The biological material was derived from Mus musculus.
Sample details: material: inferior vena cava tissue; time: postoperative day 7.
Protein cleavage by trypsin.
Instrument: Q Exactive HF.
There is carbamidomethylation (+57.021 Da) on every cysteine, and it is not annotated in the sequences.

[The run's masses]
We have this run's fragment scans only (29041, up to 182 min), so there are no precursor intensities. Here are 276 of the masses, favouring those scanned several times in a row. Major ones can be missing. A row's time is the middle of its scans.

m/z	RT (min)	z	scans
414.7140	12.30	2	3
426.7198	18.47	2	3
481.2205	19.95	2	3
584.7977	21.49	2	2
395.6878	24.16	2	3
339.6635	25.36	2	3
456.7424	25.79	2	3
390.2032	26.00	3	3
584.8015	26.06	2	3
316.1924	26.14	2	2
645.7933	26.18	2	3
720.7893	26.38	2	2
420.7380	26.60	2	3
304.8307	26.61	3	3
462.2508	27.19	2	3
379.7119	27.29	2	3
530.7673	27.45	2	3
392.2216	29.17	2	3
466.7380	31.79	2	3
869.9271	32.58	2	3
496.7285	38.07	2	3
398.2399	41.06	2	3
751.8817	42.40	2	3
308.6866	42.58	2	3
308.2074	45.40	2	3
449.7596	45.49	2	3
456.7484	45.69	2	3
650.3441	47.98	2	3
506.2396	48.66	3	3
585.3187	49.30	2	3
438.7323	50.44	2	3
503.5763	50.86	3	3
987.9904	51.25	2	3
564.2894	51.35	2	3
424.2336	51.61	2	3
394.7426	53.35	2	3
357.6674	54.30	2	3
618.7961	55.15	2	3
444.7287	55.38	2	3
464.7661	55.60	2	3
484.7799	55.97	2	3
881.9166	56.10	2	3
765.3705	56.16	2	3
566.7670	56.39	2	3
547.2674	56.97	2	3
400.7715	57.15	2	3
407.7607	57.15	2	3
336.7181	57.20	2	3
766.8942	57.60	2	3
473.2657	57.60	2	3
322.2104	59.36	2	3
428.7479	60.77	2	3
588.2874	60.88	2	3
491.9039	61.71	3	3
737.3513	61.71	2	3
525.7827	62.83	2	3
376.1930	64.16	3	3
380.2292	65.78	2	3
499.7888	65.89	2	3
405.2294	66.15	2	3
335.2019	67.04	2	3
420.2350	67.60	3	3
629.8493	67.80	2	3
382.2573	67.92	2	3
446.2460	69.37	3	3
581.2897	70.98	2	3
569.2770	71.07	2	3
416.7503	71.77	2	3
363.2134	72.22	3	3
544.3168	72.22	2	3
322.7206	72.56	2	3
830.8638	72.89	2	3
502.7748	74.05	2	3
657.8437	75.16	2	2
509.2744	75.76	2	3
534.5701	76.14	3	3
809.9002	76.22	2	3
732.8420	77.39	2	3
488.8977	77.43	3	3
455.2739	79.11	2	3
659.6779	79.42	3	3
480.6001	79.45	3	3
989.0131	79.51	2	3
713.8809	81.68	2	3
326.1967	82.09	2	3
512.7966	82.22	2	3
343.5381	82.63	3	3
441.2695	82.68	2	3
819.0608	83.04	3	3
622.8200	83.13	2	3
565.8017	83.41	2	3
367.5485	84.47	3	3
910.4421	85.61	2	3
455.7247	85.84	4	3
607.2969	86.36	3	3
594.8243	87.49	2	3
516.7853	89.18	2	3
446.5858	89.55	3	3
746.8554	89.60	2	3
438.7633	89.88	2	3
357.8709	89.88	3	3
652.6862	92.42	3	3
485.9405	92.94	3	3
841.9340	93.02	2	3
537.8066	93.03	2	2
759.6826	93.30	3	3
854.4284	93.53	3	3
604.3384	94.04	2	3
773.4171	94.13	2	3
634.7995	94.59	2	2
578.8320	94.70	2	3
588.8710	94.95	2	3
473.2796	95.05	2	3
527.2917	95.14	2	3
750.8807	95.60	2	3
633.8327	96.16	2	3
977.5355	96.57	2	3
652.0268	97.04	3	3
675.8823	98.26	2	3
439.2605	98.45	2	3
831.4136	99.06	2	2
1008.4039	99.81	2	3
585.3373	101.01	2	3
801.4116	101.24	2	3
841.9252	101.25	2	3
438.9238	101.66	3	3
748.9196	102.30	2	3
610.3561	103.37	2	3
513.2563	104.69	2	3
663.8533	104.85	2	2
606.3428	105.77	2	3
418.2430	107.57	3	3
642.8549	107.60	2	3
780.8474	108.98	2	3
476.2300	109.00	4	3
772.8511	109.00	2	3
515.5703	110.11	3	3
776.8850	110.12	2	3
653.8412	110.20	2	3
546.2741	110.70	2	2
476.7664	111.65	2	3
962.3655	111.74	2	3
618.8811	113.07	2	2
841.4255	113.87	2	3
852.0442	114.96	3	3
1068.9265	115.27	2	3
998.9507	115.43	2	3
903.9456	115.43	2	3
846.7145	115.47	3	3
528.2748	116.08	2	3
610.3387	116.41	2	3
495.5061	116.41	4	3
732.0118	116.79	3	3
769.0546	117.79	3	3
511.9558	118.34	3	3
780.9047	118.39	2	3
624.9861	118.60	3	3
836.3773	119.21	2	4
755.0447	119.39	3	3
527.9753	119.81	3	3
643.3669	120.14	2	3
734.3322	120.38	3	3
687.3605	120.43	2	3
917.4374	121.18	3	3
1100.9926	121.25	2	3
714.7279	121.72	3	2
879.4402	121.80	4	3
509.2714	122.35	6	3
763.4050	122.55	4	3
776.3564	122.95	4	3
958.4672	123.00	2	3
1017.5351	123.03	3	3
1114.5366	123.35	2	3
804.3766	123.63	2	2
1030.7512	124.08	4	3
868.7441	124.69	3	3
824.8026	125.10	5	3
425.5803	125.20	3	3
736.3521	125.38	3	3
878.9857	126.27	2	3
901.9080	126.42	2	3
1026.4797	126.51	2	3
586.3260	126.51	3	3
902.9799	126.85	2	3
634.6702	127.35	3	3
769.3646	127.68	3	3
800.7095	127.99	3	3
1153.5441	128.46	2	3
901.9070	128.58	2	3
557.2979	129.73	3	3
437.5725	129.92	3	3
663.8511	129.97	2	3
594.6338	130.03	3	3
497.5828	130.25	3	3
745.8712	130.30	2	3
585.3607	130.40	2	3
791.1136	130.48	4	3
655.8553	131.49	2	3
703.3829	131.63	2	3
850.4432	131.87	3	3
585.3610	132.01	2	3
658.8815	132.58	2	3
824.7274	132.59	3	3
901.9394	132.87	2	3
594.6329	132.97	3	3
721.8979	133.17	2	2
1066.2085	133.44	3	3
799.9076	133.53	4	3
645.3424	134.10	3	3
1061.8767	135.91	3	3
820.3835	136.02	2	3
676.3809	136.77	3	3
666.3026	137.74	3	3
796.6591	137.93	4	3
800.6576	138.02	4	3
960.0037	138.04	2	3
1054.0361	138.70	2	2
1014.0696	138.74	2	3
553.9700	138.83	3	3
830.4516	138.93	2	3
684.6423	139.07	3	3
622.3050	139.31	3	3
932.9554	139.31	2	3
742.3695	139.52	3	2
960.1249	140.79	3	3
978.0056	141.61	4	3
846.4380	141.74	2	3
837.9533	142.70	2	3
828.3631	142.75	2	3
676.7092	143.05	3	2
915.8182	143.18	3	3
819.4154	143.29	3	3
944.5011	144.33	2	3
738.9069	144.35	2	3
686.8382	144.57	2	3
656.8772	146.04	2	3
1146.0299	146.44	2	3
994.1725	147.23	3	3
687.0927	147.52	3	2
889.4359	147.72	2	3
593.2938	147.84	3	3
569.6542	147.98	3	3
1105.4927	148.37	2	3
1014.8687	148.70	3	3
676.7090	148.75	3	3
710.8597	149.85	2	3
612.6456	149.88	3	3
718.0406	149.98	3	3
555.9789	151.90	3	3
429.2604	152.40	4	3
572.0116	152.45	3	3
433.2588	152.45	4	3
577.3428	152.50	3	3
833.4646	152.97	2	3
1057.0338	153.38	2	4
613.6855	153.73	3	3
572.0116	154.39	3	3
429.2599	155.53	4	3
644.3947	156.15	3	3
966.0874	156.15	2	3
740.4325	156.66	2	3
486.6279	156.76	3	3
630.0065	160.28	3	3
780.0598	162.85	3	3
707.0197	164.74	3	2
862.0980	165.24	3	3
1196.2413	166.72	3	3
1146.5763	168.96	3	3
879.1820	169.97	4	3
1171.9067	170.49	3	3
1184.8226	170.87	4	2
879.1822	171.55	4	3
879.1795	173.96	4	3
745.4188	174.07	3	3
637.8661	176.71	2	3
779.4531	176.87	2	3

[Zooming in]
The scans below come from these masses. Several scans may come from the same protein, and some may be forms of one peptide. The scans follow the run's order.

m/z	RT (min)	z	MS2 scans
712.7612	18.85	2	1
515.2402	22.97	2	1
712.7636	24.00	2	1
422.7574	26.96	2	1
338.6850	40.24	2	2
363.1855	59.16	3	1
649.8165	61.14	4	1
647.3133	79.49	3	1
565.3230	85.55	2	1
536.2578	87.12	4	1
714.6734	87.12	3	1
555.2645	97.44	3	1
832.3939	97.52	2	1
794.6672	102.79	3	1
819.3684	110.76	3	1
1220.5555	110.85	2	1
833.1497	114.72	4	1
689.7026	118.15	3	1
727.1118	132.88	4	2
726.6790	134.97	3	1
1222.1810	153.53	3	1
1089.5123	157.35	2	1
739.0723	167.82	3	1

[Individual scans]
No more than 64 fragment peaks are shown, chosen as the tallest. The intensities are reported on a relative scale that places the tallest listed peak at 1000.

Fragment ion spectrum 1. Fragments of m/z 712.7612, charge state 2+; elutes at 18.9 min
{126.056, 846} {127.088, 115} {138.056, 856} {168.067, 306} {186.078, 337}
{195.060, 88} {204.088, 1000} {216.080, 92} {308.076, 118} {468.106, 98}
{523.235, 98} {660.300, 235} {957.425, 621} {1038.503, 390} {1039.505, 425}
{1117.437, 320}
Assignment: CM(ox)CPAEHTSCR
ID confidence: 90%
Protein: Fibulin-5 (Fbln5, Q9WVH9)
Peak annotations: 308.076: b2, 468.106: b3, 523.235: y4, 660.300: y5, 957.425: y8, 1117.437: y9

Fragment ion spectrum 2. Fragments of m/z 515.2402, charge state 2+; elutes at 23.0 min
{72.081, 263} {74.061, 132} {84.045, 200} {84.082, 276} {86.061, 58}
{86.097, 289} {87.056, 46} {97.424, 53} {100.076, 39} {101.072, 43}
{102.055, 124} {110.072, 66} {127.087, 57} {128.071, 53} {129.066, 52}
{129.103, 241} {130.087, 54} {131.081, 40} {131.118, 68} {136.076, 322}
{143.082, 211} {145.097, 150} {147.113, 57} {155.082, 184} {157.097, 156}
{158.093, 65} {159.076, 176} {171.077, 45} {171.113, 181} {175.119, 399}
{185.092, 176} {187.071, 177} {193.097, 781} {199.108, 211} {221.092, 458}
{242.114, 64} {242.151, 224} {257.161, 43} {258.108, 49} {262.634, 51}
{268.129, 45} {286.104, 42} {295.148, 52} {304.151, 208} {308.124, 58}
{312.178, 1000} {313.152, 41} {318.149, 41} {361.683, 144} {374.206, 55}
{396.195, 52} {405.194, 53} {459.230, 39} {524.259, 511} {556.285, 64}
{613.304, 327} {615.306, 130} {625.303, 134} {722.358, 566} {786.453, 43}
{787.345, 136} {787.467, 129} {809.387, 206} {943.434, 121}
Assignment: GYSPTPDHR
ID confidence: 99%
Protein: Latent-transforming growth factor beta-binding protein 1 (Ltbp1, Q8CG19)
Peak annotations: 74.061: imm. T, 110.072: imm. H, 136.076: imm. Y, 157.097: internal-SP-CO, 158.093: y1-NH3, 171.113: internal-PT-CO, 175.119: y1, 185.092: internal-SP, 193.097: a2, 199.108: internal-PT, 221.092: b2, 262.634: y4^2, 295.148: y2-NH3, 304.151: y5-H2O^2, 308.124: b3, 312.178: y2, 313.152: y5^2, 361.683: y6^2, 396.195: y7-H2O^2, 405.194: y7^2, 524.259: y4, 625.303: y5, 722.358: y6, 809.387: y7

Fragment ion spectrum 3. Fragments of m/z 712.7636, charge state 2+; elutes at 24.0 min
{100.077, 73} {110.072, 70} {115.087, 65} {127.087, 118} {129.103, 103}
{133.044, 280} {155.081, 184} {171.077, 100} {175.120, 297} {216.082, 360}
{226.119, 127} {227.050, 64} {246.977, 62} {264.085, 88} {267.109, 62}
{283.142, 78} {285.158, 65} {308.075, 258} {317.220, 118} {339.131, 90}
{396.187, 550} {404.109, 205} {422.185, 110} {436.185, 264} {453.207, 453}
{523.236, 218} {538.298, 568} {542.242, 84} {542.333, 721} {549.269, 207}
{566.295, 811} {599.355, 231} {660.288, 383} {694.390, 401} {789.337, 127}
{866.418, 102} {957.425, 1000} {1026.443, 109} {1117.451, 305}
Same precursor as scan 1, but 5 min later. Shared peaks include that scan's b2, y4, y5, y8 and y9.
Assignment: CM(ox)CPAEHTSCR
ID confidence: 99%
Protein: Fibulin-5 (Fbln5, Q9WVH9)
Peak annotations: 110.072: imm. H, 133.044: a1, 175.120: y1, 308.075: b2, 404.109: b3-CH4SO, 422.185: y3, 523.236: y4, 660.288: y5, 789.337: y6, 957.425: y8, 1117.451: y9

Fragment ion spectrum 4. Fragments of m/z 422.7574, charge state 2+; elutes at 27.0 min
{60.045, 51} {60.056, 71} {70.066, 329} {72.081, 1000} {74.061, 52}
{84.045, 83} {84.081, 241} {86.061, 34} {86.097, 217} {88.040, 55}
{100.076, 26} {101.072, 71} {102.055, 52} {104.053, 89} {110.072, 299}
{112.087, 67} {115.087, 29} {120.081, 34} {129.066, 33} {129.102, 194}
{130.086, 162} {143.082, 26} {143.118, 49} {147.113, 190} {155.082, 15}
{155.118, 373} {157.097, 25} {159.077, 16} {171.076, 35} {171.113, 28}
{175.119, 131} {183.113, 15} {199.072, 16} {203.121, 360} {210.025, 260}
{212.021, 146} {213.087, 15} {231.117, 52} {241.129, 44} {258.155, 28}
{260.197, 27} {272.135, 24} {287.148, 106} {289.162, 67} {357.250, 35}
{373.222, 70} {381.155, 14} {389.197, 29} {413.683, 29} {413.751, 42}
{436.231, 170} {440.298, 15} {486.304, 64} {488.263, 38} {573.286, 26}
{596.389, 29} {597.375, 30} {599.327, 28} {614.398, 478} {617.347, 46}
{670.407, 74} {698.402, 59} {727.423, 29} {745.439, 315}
Assignment: VMTRPIK
ID confidence: 95%
Protein: Fibulin-5 (Fbln5, Q9WVH9)
Peak annotations: 70.066: imm. P, 72.081: imm. V, 74.061: imm. T, 84.081: imm. K-NH3, 86.097: imm. L/I, 104.053: imm. M, 112.087: imm. R-NH3, 129.102: y1-H2O, 130.086: y1-NH3, 147.113: y1, 203.121: a2, 231.117: b2, 258.155: internal-TR, 260.197: y2, 357.250: y3, 373.222: y6^2, 389.197: internal-MTR, 413.751: precursor-H2O^2, 488.263: b4, 596.389: y5-H2O, 597.375: y5-NH3, 614.398: y5, 670.407: a6, 698.402: b6, 727.423: y6-H2O, 745.439: y6

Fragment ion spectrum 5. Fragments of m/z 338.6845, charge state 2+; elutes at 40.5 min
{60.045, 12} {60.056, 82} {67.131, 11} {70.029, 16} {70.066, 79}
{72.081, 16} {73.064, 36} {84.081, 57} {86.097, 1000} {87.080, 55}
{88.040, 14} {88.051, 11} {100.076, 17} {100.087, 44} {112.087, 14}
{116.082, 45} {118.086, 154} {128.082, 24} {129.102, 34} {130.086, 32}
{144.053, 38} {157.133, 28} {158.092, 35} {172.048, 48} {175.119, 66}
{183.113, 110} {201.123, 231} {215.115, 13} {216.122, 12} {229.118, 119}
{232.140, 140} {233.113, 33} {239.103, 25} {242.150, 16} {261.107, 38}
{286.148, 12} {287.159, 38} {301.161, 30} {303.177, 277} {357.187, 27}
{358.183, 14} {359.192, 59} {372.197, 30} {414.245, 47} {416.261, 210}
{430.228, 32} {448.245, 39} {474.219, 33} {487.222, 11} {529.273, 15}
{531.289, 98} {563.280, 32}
Assignment: unassigned

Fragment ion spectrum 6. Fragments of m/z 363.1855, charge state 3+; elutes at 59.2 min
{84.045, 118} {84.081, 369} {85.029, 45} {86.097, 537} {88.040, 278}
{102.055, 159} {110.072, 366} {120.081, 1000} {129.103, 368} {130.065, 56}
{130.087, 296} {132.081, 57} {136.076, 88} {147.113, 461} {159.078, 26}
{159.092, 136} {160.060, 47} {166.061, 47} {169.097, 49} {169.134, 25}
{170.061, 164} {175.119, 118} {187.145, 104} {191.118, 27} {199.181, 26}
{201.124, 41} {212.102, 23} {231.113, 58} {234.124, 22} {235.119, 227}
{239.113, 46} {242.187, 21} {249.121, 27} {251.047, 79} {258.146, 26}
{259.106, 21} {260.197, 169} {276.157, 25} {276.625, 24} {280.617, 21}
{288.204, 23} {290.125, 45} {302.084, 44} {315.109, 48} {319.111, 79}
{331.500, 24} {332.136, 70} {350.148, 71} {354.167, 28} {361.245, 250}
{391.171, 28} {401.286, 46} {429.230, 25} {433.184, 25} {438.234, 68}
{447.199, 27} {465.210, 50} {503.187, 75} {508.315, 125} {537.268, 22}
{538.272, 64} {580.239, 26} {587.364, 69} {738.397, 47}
Assignment: DPHTEFTLK
ID confidence: 99%
Protein: Collagen alpha-1(XII) chain (Col12a1, Q60847)
Peak annotations: 84.045: imm. E-H2O, 84.081: imm. K-NH3, 86.097: imm. L/I, 88.040: a1, 102.055: imm. E, 110.072: imm. H, 120.081: imm. F, 129.103: y1-H2O, 130.087: y1-NH3, 147.113: y1, 231.113: internal-FT-H2O, 235.119: internal-PH, 239.113: internal-HT, 242.187: y2-H2O, 249.121: internal-FT, 260.197: y2, 332.136: b3-H2O, 350.148: b3, 361.245: y3, 429.230: y7-H2O^2, 433.184: b4-H2O, 438.234: y7^2, 465.210: internal-PHTE, 508.315: y4, 580.239: b5, 738.397: y6

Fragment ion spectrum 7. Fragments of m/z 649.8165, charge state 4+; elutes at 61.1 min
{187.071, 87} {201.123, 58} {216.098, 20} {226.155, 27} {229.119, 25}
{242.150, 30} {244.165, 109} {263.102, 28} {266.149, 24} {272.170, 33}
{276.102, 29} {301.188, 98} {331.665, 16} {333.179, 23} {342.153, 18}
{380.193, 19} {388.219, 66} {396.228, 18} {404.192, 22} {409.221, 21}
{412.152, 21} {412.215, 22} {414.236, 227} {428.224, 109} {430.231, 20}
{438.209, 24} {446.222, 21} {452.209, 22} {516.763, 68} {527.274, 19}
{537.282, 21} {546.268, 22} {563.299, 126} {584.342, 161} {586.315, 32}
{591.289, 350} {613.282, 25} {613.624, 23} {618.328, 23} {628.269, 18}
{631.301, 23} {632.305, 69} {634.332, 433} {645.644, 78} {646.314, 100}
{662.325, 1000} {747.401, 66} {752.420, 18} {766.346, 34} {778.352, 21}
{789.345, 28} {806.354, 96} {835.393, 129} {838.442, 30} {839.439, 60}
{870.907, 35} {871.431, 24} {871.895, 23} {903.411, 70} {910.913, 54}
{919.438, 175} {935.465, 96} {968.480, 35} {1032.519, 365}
Assignment: REAAYAPPASGNQNHPGMYPVSGPK
ID confidence: 99%
Protein: Lipoma-preferred partner homolog (Lpp, Q8BFW7)
Peak annotations: 216.098: internal-ASG, 226.155: y2-H2O, 244.165: y2, 266.149: internal-APP, 301.188: y3, 331.665: b6^2, 380.193: b7^2, 388.219: y4, 428.224: b4, 516.763: y10^2, 584.342: y6, 591.289: b5, 634.332: a6, 645.644: y19^3, 662.325: b6, 747.401: y7, 835.393: y16^2, 870.907: y17^2, 910.913: y18-NH3^2, 919.438: y18^2, 935.465: y9, 1032.519: y10

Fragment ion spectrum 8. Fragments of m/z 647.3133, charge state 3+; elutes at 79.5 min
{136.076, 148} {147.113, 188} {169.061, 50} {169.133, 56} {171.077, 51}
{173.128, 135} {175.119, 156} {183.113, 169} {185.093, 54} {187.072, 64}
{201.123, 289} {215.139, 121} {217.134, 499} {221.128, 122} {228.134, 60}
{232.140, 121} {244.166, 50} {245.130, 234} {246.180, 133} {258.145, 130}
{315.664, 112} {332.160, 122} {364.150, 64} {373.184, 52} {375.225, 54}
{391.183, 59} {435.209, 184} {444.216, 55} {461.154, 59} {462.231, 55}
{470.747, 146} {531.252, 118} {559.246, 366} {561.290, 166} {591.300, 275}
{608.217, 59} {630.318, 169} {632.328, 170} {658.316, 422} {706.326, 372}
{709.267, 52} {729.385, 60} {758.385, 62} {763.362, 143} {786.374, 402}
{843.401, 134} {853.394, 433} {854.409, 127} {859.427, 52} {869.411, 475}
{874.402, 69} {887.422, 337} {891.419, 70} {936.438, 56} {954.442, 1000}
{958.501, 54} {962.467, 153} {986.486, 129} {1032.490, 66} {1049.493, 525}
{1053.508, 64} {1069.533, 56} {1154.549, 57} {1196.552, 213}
Assignment: DTRGEVQTVTFDTDEVK
ID confidence: 99%
Protein: Collagen alpha-1(XII) chain (Col12a1, Q60847)
Peak annotations: 147.113: y1, 169.061: internal-GE-H2O, 173.128: internal-TV-CO, 183.113: internal-TV-H2O, 187.072: internal-GE, 201.123: internal-TV, 228.134: internal-VQ, 246.180: y2, 364.150: internal-TFD, 373.184: b3, 375.225: y3, 435.209: b8-H2O^2, 444.216: b8^2, 461.154: internal-DTDE, 531.252: a5, 559.246: b5, 591.300: y5, 630.318: a6, 658.316: b6, 706.326: y6, 786.374: b7, 853.394: y7, 859.427: a8, 869.411: b8-H2O, 887.422: b8, 936.438: y8-H2O, 954.442: y8, 958.501: a9, 986.486: b9, 1053.508: y9, 1069.533: b10-H2O, 1154.549: y10

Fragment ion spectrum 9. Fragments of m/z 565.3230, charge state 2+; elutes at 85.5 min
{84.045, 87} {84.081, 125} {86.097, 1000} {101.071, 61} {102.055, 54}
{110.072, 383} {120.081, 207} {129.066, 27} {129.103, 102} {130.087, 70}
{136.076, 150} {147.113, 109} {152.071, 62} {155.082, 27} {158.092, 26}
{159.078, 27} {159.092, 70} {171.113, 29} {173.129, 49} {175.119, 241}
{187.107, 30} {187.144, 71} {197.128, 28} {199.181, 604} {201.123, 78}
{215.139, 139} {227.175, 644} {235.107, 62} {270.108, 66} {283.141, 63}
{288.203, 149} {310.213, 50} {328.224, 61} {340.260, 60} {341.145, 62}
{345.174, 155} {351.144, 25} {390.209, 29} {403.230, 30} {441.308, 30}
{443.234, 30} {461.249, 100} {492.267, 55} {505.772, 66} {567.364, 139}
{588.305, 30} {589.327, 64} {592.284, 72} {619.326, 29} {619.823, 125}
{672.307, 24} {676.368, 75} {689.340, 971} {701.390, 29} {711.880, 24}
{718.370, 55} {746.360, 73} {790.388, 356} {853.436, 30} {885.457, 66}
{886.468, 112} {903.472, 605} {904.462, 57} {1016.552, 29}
Assignment: ILLTPMAAGSR
ID confidence: 99%
Protein: Collagen alpha-1(XII) chain (Col12a1, Q60847)
Peak annotations: 86.097: imm. L/I, 101.071: internal-AG-CO, 129.066: internal-AG, 158.092: y1-NH3, 175.119: y1, 187.144: internal-LT-CO, 197.128: internal-LT-H2O, 199.181: a2, 215.139: internal-LT, 227.175: b2, 310.213: internal-LLT-H2O, 328.224: internal-LLT, 340.260: b3, 345.174: y7^2, 390.209: y4, 441.308: b4, 443.234: y5-H2O, 461.249: y5, 592.284: y6, 689.340: y7, 790.388: y8, 885.457: y9-H2O, 903.472: y9, 1016.552: y10

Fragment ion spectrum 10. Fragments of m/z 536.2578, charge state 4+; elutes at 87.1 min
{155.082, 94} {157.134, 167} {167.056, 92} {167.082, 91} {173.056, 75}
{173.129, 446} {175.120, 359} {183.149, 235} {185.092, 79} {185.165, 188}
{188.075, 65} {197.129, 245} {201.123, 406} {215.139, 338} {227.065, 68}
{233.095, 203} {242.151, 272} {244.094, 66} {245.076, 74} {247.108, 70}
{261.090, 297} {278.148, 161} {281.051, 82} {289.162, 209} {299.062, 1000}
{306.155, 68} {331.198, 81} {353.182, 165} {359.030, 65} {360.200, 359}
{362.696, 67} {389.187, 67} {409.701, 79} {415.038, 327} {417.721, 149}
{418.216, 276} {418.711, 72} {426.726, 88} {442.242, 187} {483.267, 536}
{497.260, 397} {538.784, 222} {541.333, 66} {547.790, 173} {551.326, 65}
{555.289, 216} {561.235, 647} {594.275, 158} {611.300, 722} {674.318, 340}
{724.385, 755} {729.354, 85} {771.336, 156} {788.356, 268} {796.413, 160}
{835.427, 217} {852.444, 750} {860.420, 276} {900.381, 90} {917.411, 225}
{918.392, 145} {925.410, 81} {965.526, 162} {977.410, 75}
Assignment: KMEGDLNEMEIQLNHANR
ID confidence: 99%
Protein: Myosin-4 (Myh4, Q5SX39) (or a close relative)
Peak annotations: 173.056: internal-GD, 175.120: y1, 233.095: internal-ME-CO, 242.151: internal-IQ, 244.094: internal-NE, 261.090: internal-ME, 289.162: y2, 306.155: y5^2, 360.200: y3, 362.696: y6^2, 389.187: b3, 418.216: y7-NH3^2, 426.726: y7^2, 483.267: y8^2, 497.260: y4, 538.784: y9-H2O^2, 547.790: y9^2, 561.235: b5, 594.275: y5-NH3, 611.300: y5, 674.318: b6, 724.385: y6, 771.336: b7-NH3, 788.356: b7, 852.444: y7, 900.381: b8-NH3, 917.411: b8, 965.526: y8

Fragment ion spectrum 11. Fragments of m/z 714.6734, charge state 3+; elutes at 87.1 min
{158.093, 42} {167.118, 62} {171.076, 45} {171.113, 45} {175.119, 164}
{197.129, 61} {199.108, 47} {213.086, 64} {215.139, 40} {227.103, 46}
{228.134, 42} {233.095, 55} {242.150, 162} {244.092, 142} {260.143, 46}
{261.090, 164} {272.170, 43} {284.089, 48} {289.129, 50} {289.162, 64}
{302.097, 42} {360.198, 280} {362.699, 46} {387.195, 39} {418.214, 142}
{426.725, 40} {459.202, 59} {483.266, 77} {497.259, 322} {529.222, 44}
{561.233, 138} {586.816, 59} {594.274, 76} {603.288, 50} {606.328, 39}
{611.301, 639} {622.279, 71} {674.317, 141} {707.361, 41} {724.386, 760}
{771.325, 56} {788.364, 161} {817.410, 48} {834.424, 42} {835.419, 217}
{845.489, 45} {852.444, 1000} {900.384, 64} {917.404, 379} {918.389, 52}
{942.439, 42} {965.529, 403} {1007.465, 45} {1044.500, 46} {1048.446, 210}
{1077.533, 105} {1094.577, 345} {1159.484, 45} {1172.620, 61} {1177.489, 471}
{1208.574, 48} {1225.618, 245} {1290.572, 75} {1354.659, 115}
The same neutral mass as scan 10, at another charge and at about the same time. The peaks in common include scan 10's y4, y5, y6, y6^2, y7, y7^2, y8 and y8^2.
Assignment: KMEGDLNEMEIQLNHANR
ID confidence: 99%
Protein: Myosin-4 (Myh4, Q5SX39) (or a close relative)
Peak annotations: 158.093: y1-NH3, 175.119: y1, 228.134: internal-LN, 233.095: internal-ME-CO, 242.150: internal-IQ, 244.092: internal-NE, 260.143: b2, 261.090: internal-ME, 284.089: internal-EGD-H2O, 289.162: y2, 302.097: internal-EGD, 360.198: y3, 362.699: y6^2, 418.214: y7-NH3^2, 426.725: y7^2, 459.202: b8^2, 483.266: y8^2, 497.259: y4, 561.233: b5, 594.274: y5-NH3, 611.301: y5, 674.317: b6, 707.361: y6-NH3, 724.386: y6, 788.364: b7, 835.419: y7-NH3, 852.444: y7, 900.384: b8-NH3, 917.404: b8, 965.529: y8, 1007.465: y17^2, 1048.446: b9, 1077.533: y9-NH3, 1094.577: y9, 1159.484: b10-H2O, 1177.489: b10, 1208.574: y10-NH3, 1225.618: y10, 1290.572: b11, 1354.659: y11

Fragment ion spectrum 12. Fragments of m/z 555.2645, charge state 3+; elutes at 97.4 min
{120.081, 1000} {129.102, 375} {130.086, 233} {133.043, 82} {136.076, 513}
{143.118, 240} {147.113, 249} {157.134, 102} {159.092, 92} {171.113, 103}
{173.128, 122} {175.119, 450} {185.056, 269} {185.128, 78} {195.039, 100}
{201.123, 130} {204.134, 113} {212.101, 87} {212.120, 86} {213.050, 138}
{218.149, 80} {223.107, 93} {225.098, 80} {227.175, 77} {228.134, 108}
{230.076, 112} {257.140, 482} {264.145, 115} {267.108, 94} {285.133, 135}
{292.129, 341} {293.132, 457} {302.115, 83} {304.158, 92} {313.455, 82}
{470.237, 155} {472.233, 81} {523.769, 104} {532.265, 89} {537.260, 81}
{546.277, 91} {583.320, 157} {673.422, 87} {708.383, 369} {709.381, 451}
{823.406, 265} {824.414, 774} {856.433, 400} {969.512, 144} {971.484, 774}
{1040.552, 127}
Assignment: DNSGSYALCLLHEGK
ID confidence: 99%
Protein: Tyrosine-protein kinase SYK (Syk, P48025)
Peak annotations: 129.102: y1-H2O, 130.086: y1-NH3, 133.043: imm. C(cam), 136.076: imm. Y, 147.113: y1, 204.134: y2, 213.050: b2-NH3, 230.076: b2, 470.237: y4, 583.320: y5, 856.433: y7, 969.512: y8, 1040.552: y9

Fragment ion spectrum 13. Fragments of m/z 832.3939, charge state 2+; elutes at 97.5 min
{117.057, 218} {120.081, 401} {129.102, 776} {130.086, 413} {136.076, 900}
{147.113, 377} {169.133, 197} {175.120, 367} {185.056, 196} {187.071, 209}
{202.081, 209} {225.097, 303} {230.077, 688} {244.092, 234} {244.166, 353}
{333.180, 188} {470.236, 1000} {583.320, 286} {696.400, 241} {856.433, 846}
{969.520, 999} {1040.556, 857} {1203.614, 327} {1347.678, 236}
Same neutral mass as scan 12, in a different charge state and at about the same time. Recurring here: that scan's b2, y1, y4, y5, y7, y8 and y9.
Assignment: DNSGSYALCLLHEGK
ID confidence: 99%
Protein: Tyrosine-protein kinase SYK (Syk, P48025)
Peak annotations: 129.102: y1-H2O, 130.086: y1-NH3, 136.076: imm. Y, 147.113: y1, 187.071: internal-EG, 202.081: a2, 230.077: b2, 333.180: y3, 470.236: y4, 583.320: y5, 696.400: y6, 856.433: y7, 969.520: y8, 1040.556: y9, 1203.614: y10, 1347.678: y12

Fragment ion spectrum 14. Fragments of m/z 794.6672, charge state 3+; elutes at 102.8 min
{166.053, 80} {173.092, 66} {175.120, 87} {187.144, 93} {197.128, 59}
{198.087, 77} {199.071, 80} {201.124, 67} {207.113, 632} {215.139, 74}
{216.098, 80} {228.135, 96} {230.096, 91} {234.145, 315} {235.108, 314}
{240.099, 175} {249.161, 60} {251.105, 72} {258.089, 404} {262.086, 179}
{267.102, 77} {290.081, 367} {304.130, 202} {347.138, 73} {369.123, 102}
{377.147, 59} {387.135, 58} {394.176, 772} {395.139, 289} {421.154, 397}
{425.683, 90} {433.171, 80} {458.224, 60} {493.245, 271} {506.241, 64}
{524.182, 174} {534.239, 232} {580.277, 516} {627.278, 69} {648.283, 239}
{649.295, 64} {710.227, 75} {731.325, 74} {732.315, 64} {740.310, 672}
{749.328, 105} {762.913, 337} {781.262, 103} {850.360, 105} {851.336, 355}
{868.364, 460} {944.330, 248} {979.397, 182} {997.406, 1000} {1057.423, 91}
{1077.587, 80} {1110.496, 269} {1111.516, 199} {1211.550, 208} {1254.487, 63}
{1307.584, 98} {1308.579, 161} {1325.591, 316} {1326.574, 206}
Assignment: AYCEPCYINTLEQCSVCSK
ID confidence: 99%
Protein: Lipoma-preferred partner homolog (Lpp, Q8BFW7)
Peak annotations: 187.144: internal-TL-CO, 197.128: internal-TL-H2O, 198.087: internal-NT-H2O, 207.113: a2, 215.139: internal-TL, 216.098: internal-NT, 228.135: internal-IN, 230.096: internal-PC-CO, 234.145: y2, 235.108: b2, 258.089: internal-PC, 262.086: internal-CE-CO, 290.081: internal-CE, 347.138: internal-CSV, 369.123: internal-CEP-H2O, 377.147: y3-NH3, 387.135: internal-CEP, 394.176: y3, 395.139: b3, 421.154: internal-PCY, 425.683: y7-H2O^2, 458.224: internal-NTLE, 493.245: y4, 524.182: b4, 534.239: internal-PCYI, 580.277: y5, 648.283: internal-PCYIN, 740.310: y6, 749.328: internal-PCYINT, 781.262: b6, 850.360: y7-H2O, 851.336: y7-NH3, 868.364: y7, 944.330: b7, 979.397: y8-H2O, 997.406: y8, 1057.423: b8, 1110.496: y9, 1211.550: y10, 1254.487: b10-H2O, 1307.584: y11-H2O, 1325.591: y11

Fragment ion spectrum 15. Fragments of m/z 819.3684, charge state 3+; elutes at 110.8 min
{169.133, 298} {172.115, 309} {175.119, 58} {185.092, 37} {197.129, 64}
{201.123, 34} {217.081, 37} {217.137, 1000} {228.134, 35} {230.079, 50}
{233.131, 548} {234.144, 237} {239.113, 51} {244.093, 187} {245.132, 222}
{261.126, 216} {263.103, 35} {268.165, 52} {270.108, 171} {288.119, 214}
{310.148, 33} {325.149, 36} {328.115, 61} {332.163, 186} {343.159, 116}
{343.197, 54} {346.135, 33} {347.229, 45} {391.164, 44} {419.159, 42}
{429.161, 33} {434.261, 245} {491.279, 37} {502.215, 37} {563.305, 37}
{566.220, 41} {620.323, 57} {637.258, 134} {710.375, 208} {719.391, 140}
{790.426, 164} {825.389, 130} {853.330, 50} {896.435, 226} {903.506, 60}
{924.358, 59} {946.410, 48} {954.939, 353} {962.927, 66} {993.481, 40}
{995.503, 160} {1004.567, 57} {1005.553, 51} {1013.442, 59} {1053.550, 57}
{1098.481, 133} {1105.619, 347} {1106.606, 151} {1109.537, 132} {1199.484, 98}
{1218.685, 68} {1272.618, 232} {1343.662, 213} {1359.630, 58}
Assignment: M(ox)IATDPDDTHAYNVADFESLSK
ID confidence: 99%
Protein: Collagen alpha-1(XII) chain (Col12a1, Q60847)
Peak annotations: 197.129: b2-CH4SO, 233.131: a2, 234.144: y2, 261.126: b2, 268.165: b3-CH4SO, 270.108: internal-ATD-H2O, 288.119: internal-ATD, 328.115: internal-DPD, 332.163: b3, 347.229: y3, 429.161: internal-TDPD, 434.261: y4, 563.305: y5, 566.220: internal-PDDTH, 637.258: internal-PDDTHA, 710.375: y6, 825.389: y7, 896.435: y8, 946.410: y17-NH3^2, 954.939: y17^2, 995.503: y9, 1098.481: y20^2, 1109.537: y10, 1272.618: y11, 1343.662: y12

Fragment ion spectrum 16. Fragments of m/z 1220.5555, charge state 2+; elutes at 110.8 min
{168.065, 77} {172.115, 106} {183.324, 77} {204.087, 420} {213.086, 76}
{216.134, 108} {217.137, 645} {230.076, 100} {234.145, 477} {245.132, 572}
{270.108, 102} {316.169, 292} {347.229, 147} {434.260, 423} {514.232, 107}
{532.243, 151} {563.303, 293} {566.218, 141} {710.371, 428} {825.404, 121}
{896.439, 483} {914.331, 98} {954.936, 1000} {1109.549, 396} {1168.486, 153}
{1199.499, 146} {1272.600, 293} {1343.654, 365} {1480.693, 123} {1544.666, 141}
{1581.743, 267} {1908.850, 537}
Against scan 15, this peptide measures about 15.99 Da lighter. Shared peaks include that scan's y5, y6, y7, y8, y10, y11, y12 and y17^2. Moved by the same mass: scan 15's b2 to 245.132, b3 to 316.169.
Assignment: MIATDPDDTHAYNVADFESLSK
ID confidence: 99%
Protein: Collagen alpha-1(XII) chain (Col12a1, Q60847)
Peak annotations: 213.086: internal-DP, 216.134: y2-H2O, 217.137: a2, 234.145: y2, 245.132: b2, 316.169: b3, 347.229: y3, 434.260: y4, 514.232: b5-H2O, 532.243: b5, 563.303: y5, 566.218: internal-PDDTH, 710.371: y6, 825.404: y7, 896.439: y8, 954.936: y17^2, 1109.549: y10, 1168.486: b11, 1272.600: y11, 1343.654: y12, 1480.693: y13, 1544.666: b14, 1581.743: y14, 1908.850: y17

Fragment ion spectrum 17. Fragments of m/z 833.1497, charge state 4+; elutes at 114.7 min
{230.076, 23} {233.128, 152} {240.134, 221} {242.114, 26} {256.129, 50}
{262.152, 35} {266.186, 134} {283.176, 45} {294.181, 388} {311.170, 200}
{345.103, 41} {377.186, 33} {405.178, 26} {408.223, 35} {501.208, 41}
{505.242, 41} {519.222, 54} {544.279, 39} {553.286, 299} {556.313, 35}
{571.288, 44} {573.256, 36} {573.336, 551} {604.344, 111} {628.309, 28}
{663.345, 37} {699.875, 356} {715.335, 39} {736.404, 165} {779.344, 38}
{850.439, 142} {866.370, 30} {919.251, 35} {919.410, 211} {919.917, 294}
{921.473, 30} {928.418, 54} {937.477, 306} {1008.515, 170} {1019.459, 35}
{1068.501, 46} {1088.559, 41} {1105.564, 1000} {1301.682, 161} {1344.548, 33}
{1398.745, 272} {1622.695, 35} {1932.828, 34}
Assignment: GPYSNPYSTSYSGPYPAAAPPVPASNYPTISR
ID confidence: 90%
Protein: Fibulin-5 (Fbln5, Q9WVH9)
Peak annotations: 240.134: internal-PAA, 242.114: internal-SGP, 256.129: internal-PAS, 262.152: y2, 294.181: internal-PPV, 311.170: internal-PAAA, 377.186: a4, 405.178: b4, 408.223: internal-PAAAP, 501.208: b5-H2O, 519.222: b5, 544.279: y10-H2O^2, 553.286: y10^2, 556.313: y5-NH3, 571.288: internal-PYPAAA, 573.336: y5, 699.875: y13^2, 736.404: y6, 779.344: b7, 850.439: y7, 866.370: b8, 937.477: y8, 1008.515: y9, 1105.564: y10, 1301.682: y12, 1344.548: b13-NH3, 1398.745: y13

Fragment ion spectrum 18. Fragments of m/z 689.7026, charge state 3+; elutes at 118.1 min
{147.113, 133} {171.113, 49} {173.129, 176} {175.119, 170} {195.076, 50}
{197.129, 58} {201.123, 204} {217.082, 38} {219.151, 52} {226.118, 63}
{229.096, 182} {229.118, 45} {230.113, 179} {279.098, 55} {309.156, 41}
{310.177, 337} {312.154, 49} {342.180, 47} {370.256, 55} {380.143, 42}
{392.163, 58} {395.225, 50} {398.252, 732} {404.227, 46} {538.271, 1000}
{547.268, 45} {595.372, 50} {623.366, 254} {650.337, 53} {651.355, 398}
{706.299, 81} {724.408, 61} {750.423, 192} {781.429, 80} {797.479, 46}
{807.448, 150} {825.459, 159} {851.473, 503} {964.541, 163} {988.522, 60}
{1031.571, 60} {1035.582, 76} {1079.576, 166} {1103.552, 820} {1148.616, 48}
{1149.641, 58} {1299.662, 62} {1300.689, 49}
Assignment: RLQPQTTYDITVLPMYK
ID confidence: 99%
Protein: Collagen alpha-1(XII) chain (Col12a1, Q60847)
Peak annotations: 147.113: y1, 173.129: internal-TV-CO, 201.123: internal-TV, 226.118: internal-QP, 229.118: internal-DI, 230.113: internal-QT, 279.098: internal-YD, 310.177: y2, 370.256: a3, 380.143: internal-TYD, 392.163: internal-PMY, 398.252: b3, 404.227: b7-H2O^2, 538.271: y4, 595.372: a5, 623.366: b5, 650.337: b11-H2O^2, 651.355: y5, 724.408: b6, 750.423: y6, 807.448: b7-H2O, 825.459: b7, 851.473: y7, 988.522: b8, 1079.576: y9, 1103.552: b9, 1299.662: b11-H2O

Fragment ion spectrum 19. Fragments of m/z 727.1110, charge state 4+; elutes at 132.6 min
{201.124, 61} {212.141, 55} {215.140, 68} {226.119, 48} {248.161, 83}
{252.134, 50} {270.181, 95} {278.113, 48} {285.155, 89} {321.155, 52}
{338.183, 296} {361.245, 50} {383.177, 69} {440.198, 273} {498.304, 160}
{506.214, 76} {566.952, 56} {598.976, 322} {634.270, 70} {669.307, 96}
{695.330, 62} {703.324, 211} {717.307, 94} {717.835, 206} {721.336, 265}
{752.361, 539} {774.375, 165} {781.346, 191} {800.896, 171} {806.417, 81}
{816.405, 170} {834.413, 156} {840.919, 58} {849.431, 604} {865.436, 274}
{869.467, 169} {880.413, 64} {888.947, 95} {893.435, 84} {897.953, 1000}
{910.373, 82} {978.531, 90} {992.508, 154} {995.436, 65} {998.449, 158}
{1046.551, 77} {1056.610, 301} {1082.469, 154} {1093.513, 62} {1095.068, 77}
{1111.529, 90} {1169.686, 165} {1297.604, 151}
Assignment: GGYPGPMGPPSIPPSFRPEDELEHLTK
ID confidence: 90%
Protein: Lipoma-preferred partner homolog (Lpp, Q8BFW7)
Peak annotations: 248.161: y2, 252.134: internal-PGP, 278.113: b3, 361.245: y3, 383.177: internal-PGPM, 440.198: internal-PGPMG, 498.304: y4, 598.976: y15^3, 717.307: b8, 800.896: y13^2, 840.919: y14-NH3^2, 849.431: y14^2, 869.467: y7, 888.947: y15-H2O^2, 897.953: y15^2, 998.449: b11, 1046.551: y18^2, 1093.513: b12-H2O, 1095.068: y19^2, 1111.529: b12

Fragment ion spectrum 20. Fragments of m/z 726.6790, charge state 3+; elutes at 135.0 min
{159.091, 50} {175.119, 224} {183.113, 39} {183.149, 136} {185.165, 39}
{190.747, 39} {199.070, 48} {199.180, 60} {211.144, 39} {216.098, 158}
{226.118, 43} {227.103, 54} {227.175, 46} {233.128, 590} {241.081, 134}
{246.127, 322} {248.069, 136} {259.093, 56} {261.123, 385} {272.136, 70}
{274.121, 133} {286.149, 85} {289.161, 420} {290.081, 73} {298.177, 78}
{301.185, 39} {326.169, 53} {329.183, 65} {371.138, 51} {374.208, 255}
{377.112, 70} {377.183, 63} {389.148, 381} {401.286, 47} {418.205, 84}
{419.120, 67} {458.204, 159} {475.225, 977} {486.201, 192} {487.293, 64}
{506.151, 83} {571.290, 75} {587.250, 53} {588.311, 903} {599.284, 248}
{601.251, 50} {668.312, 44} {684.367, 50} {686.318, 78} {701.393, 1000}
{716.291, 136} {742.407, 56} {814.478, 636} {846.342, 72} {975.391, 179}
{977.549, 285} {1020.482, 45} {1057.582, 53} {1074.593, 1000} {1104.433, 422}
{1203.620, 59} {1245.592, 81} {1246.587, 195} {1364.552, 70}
Assignment: CIDPISCEEPYLLIGENR
ID confidence: 99%
Protein: Fibulin-5 (Fbln5, Q9WVH9)
Peak annotations: 175.119: y1, 183.149: internal-PI-CO, 199.180: internal-LL-CO, 211.144: internal-PI, 227.103: internal-EP, 227.175: internal-LL, 233.128: internal-PY-CO, 241.081: internal-EE-H2O, 246.127: a2, 248.069: internal-SC, 259.093: internal-EE, 261.123: internal-PY, 272.136: y2-NH3, 274.121: b2, 286.149: y5-NH3^2, 289.161: y2, 290.081: internal-CE, 298.177: internal-PIS, 326.169: internal-IDP, 371.138: b3-H2O, 374.208: internal-PYL, 377.112: internal-SCE, 389.148: b3, 418.205: y3, 419.120: internal-CEE, 458.204: y4-NH3, 475.225: y4, 486.201: b4, 487.293: internal-PYLL, 506.151: internal-SCEE, 571.290: y5-NH3, 587.250: internal-PISCE, 588.311: y5, 599.284: b5, 668.312: b6-H2O, 684.367: y6-NH3, 686.318: b6, 701.393: y6, 716.291: internal-PISCEE, 814.478: y7, 846.342: b7, 975.391: b8, 977.549: y8, 1074.593: y9, 1104.433: b9, 1364.552: b11

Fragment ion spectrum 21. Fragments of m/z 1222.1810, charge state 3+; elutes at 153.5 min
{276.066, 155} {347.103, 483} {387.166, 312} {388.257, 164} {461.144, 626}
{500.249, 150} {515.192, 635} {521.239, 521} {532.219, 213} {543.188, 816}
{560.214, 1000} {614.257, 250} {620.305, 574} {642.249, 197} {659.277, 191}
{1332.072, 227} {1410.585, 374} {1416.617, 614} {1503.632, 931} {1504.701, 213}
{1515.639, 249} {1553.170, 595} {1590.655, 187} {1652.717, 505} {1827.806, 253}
Assignment: CGENVVGEGTGCTAMDQVFHVDCFTCIVCDVK
ID confidence: 90%
Protein: Lipoma-preferred partner homolog (Lpp, Q8BFW7)
Peak annotations: 276.066: internal-DC, 347.103: b3, 461.144: b4, 521.239: y4, 532.219: a5, 543.188: b5-NH3, 560.214: b5, 620.305: y5, 642.249: b6-NH3, 659.277: b6, 1410.585: y24^2, 1416.617: y11, 1503.632: y26^2, 1515.639: y12, 1553.170: y27^2, 1652.717: y13

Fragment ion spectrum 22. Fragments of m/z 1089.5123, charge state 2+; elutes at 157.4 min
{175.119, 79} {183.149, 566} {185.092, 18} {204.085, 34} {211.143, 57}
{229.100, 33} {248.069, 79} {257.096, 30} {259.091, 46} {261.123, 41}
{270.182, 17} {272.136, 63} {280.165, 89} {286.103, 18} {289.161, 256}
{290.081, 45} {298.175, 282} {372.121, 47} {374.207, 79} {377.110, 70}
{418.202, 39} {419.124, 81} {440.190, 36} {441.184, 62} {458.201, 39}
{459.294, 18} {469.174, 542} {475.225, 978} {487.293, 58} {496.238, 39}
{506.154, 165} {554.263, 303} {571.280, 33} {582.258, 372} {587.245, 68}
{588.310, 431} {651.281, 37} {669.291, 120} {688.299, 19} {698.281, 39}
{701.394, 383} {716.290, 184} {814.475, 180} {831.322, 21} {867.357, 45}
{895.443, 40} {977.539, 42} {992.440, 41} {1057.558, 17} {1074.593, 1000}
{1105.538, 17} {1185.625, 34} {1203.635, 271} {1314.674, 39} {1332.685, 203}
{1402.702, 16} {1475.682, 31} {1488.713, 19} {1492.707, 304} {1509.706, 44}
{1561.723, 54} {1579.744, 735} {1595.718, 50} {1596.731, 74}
Same neutral mass as scan 20, in a different charge state, but 22 min later. Shared peaks include that scan's y2, y3, y4, y5, y6, y7, y8 and y9.
Assignment: CIDPISCEEPYLLIGENR
ID confidence: 99%
Protein: Fibulin-5 (Fbln5, Q9WVH9)
Peak annotations: 175.119: y1, 183.149: internal-PI-CO, 211.143: internal-PI, 248.069: internal-SC, 259.091: internal-EE, 261.123: internal-PY, 272.136: y2-NH3, 280.165: internal-PIS-H2O, 289.161: y2, 290.081: internal-CE, 298.175: internal-PIS, 374.207: internal-PYL, 377.110: internal-SCE, 418.202: y3, 419.124: internal-CEE, 458.201: y4-NH3, 475.225: y4, 487.293: internal-PYLL, 506.154: internal-SCEE, 571.280: y5-NH3, 587.245: internal-PISCE, 588.310: y5, 701.394: y6, 716.290: internal-PISCEE, 814.475: y7, 895.443: y15^2, 977.539: y8, 1057.558: y9-NH3, 1074.593: y9, 1185.625: y10-H2O, 1203.635: y10, 1314.674: y11-H2O, 1332.685: y11, 1475.682: y12-NH3, 1492.707: y12, 1561.723: y13-H2O, 1579.744: y13

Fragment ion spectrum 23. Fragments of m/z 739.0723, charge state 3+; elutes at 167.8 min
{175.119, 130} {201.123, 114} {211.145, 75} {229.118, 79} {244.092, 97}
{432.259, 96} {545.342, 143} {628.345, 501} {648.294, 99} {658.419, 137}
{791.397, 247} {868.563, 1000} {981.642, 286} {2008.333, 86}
Assignment: DQGSFLTEDQILPLLLGISR
ID confidence: 90%
Protein: Serine/threonine-protein kinase 16 (Stk16, O88697)
Peak annotations: 175.119: y1, 201.123: internal-IS, 211.145: internal-LP, 244.092: b2, 432.259: y4, 545.342: y5, 648.294: b6, 658.419: y6, 868.563: y8, 981.642: y9

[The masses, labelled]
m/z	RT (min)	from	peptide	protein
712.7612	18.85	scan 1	CM(ox)CPAEHTSCR	Fbln5
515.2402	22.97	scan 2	GYSPTPDHR	Ltbp1
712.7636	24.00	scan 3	CM(ox)CPAEHTSCR	Fbln5
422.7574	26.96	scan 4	VMTRPIK	Fbln5
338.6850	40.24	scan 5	unlabelled	-
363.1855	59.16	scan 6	DPHTEFTLK	Col12a1
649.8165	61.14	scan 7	REAAYAPPASGNQNHPGMYPVSGPK	Lpp
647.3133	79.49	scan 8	DTRGEVQTVTFDTDEVK	Col12a1
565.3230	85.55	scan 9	ILLTPMAAGSR	Col12a1
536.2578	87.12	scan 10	KMEGDLNEMEIQLNHANR	Myh4 (or a close relative)
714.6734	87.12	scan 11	KMEGDLNEMEIQLNHANR	Myh4 (or a close relative)
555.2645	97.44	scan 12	DNSGSYALCLLHEGK	Syk
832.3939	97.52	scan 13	DNSGSYALCLLHEGK	Syk
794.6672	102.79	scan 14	AYCEPCYINTLEQCSVCSK	Lpp
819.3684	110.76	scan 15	M(ox)IATDPDDTHAYNVADFESLSK	Col12a1
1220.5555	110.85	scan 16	MIATDPDDTHAYNVADFESLSK	Col12a1
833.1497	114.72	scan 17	GPYSNPYSTSYSGPYPAAAPPVPASNYPTISR	Fbln5
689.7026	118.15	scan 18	RLQPQTTYDITVLPMYK	Col12a1
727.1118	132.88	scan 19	GGYPGPMGPPSIPPSFRPEDELEHLTK	Lpp
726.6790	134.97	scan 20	CIDPISCEEPYLLIGENR	Fbln5
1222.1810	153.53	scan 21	CGENVVGEGTGCTAMDQVFHVDCFTCIVCDVK	Lpp
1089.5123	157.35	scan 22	CIDPISCEEPYLLIGENR	Fbln5
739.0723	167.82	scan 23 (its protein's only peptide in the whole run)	DQGSFLTEDQILPLLLGISR	Stk16 (rests on one peptide)

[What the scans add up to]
- Scans 1, 3, 4, 17, 20 and 22: 4 peptides of Fibulin-5 (Fbln5, Q9WVH9). These scans cover residues 78-109, 314-342 and 405-411 of its 448 residues.
- Scans 6, 8, 9, 15, 16 and 18: 5 peptides of Collagen alpha-1(XII) chain (Col12a1, Q60847). These scans cover residues 366-376, 487-495, 1054-1070, 1345-1366 and 2627-2643 of its 3120 residues.
- Scans 7, 14, 19 and 21: 4 peptides of Lipoma-preferred partner homolog (Lpp, Q8BFW7). These scans cover residues 329-353, 373-399, 420-451 and 464-482 of its 613 residues.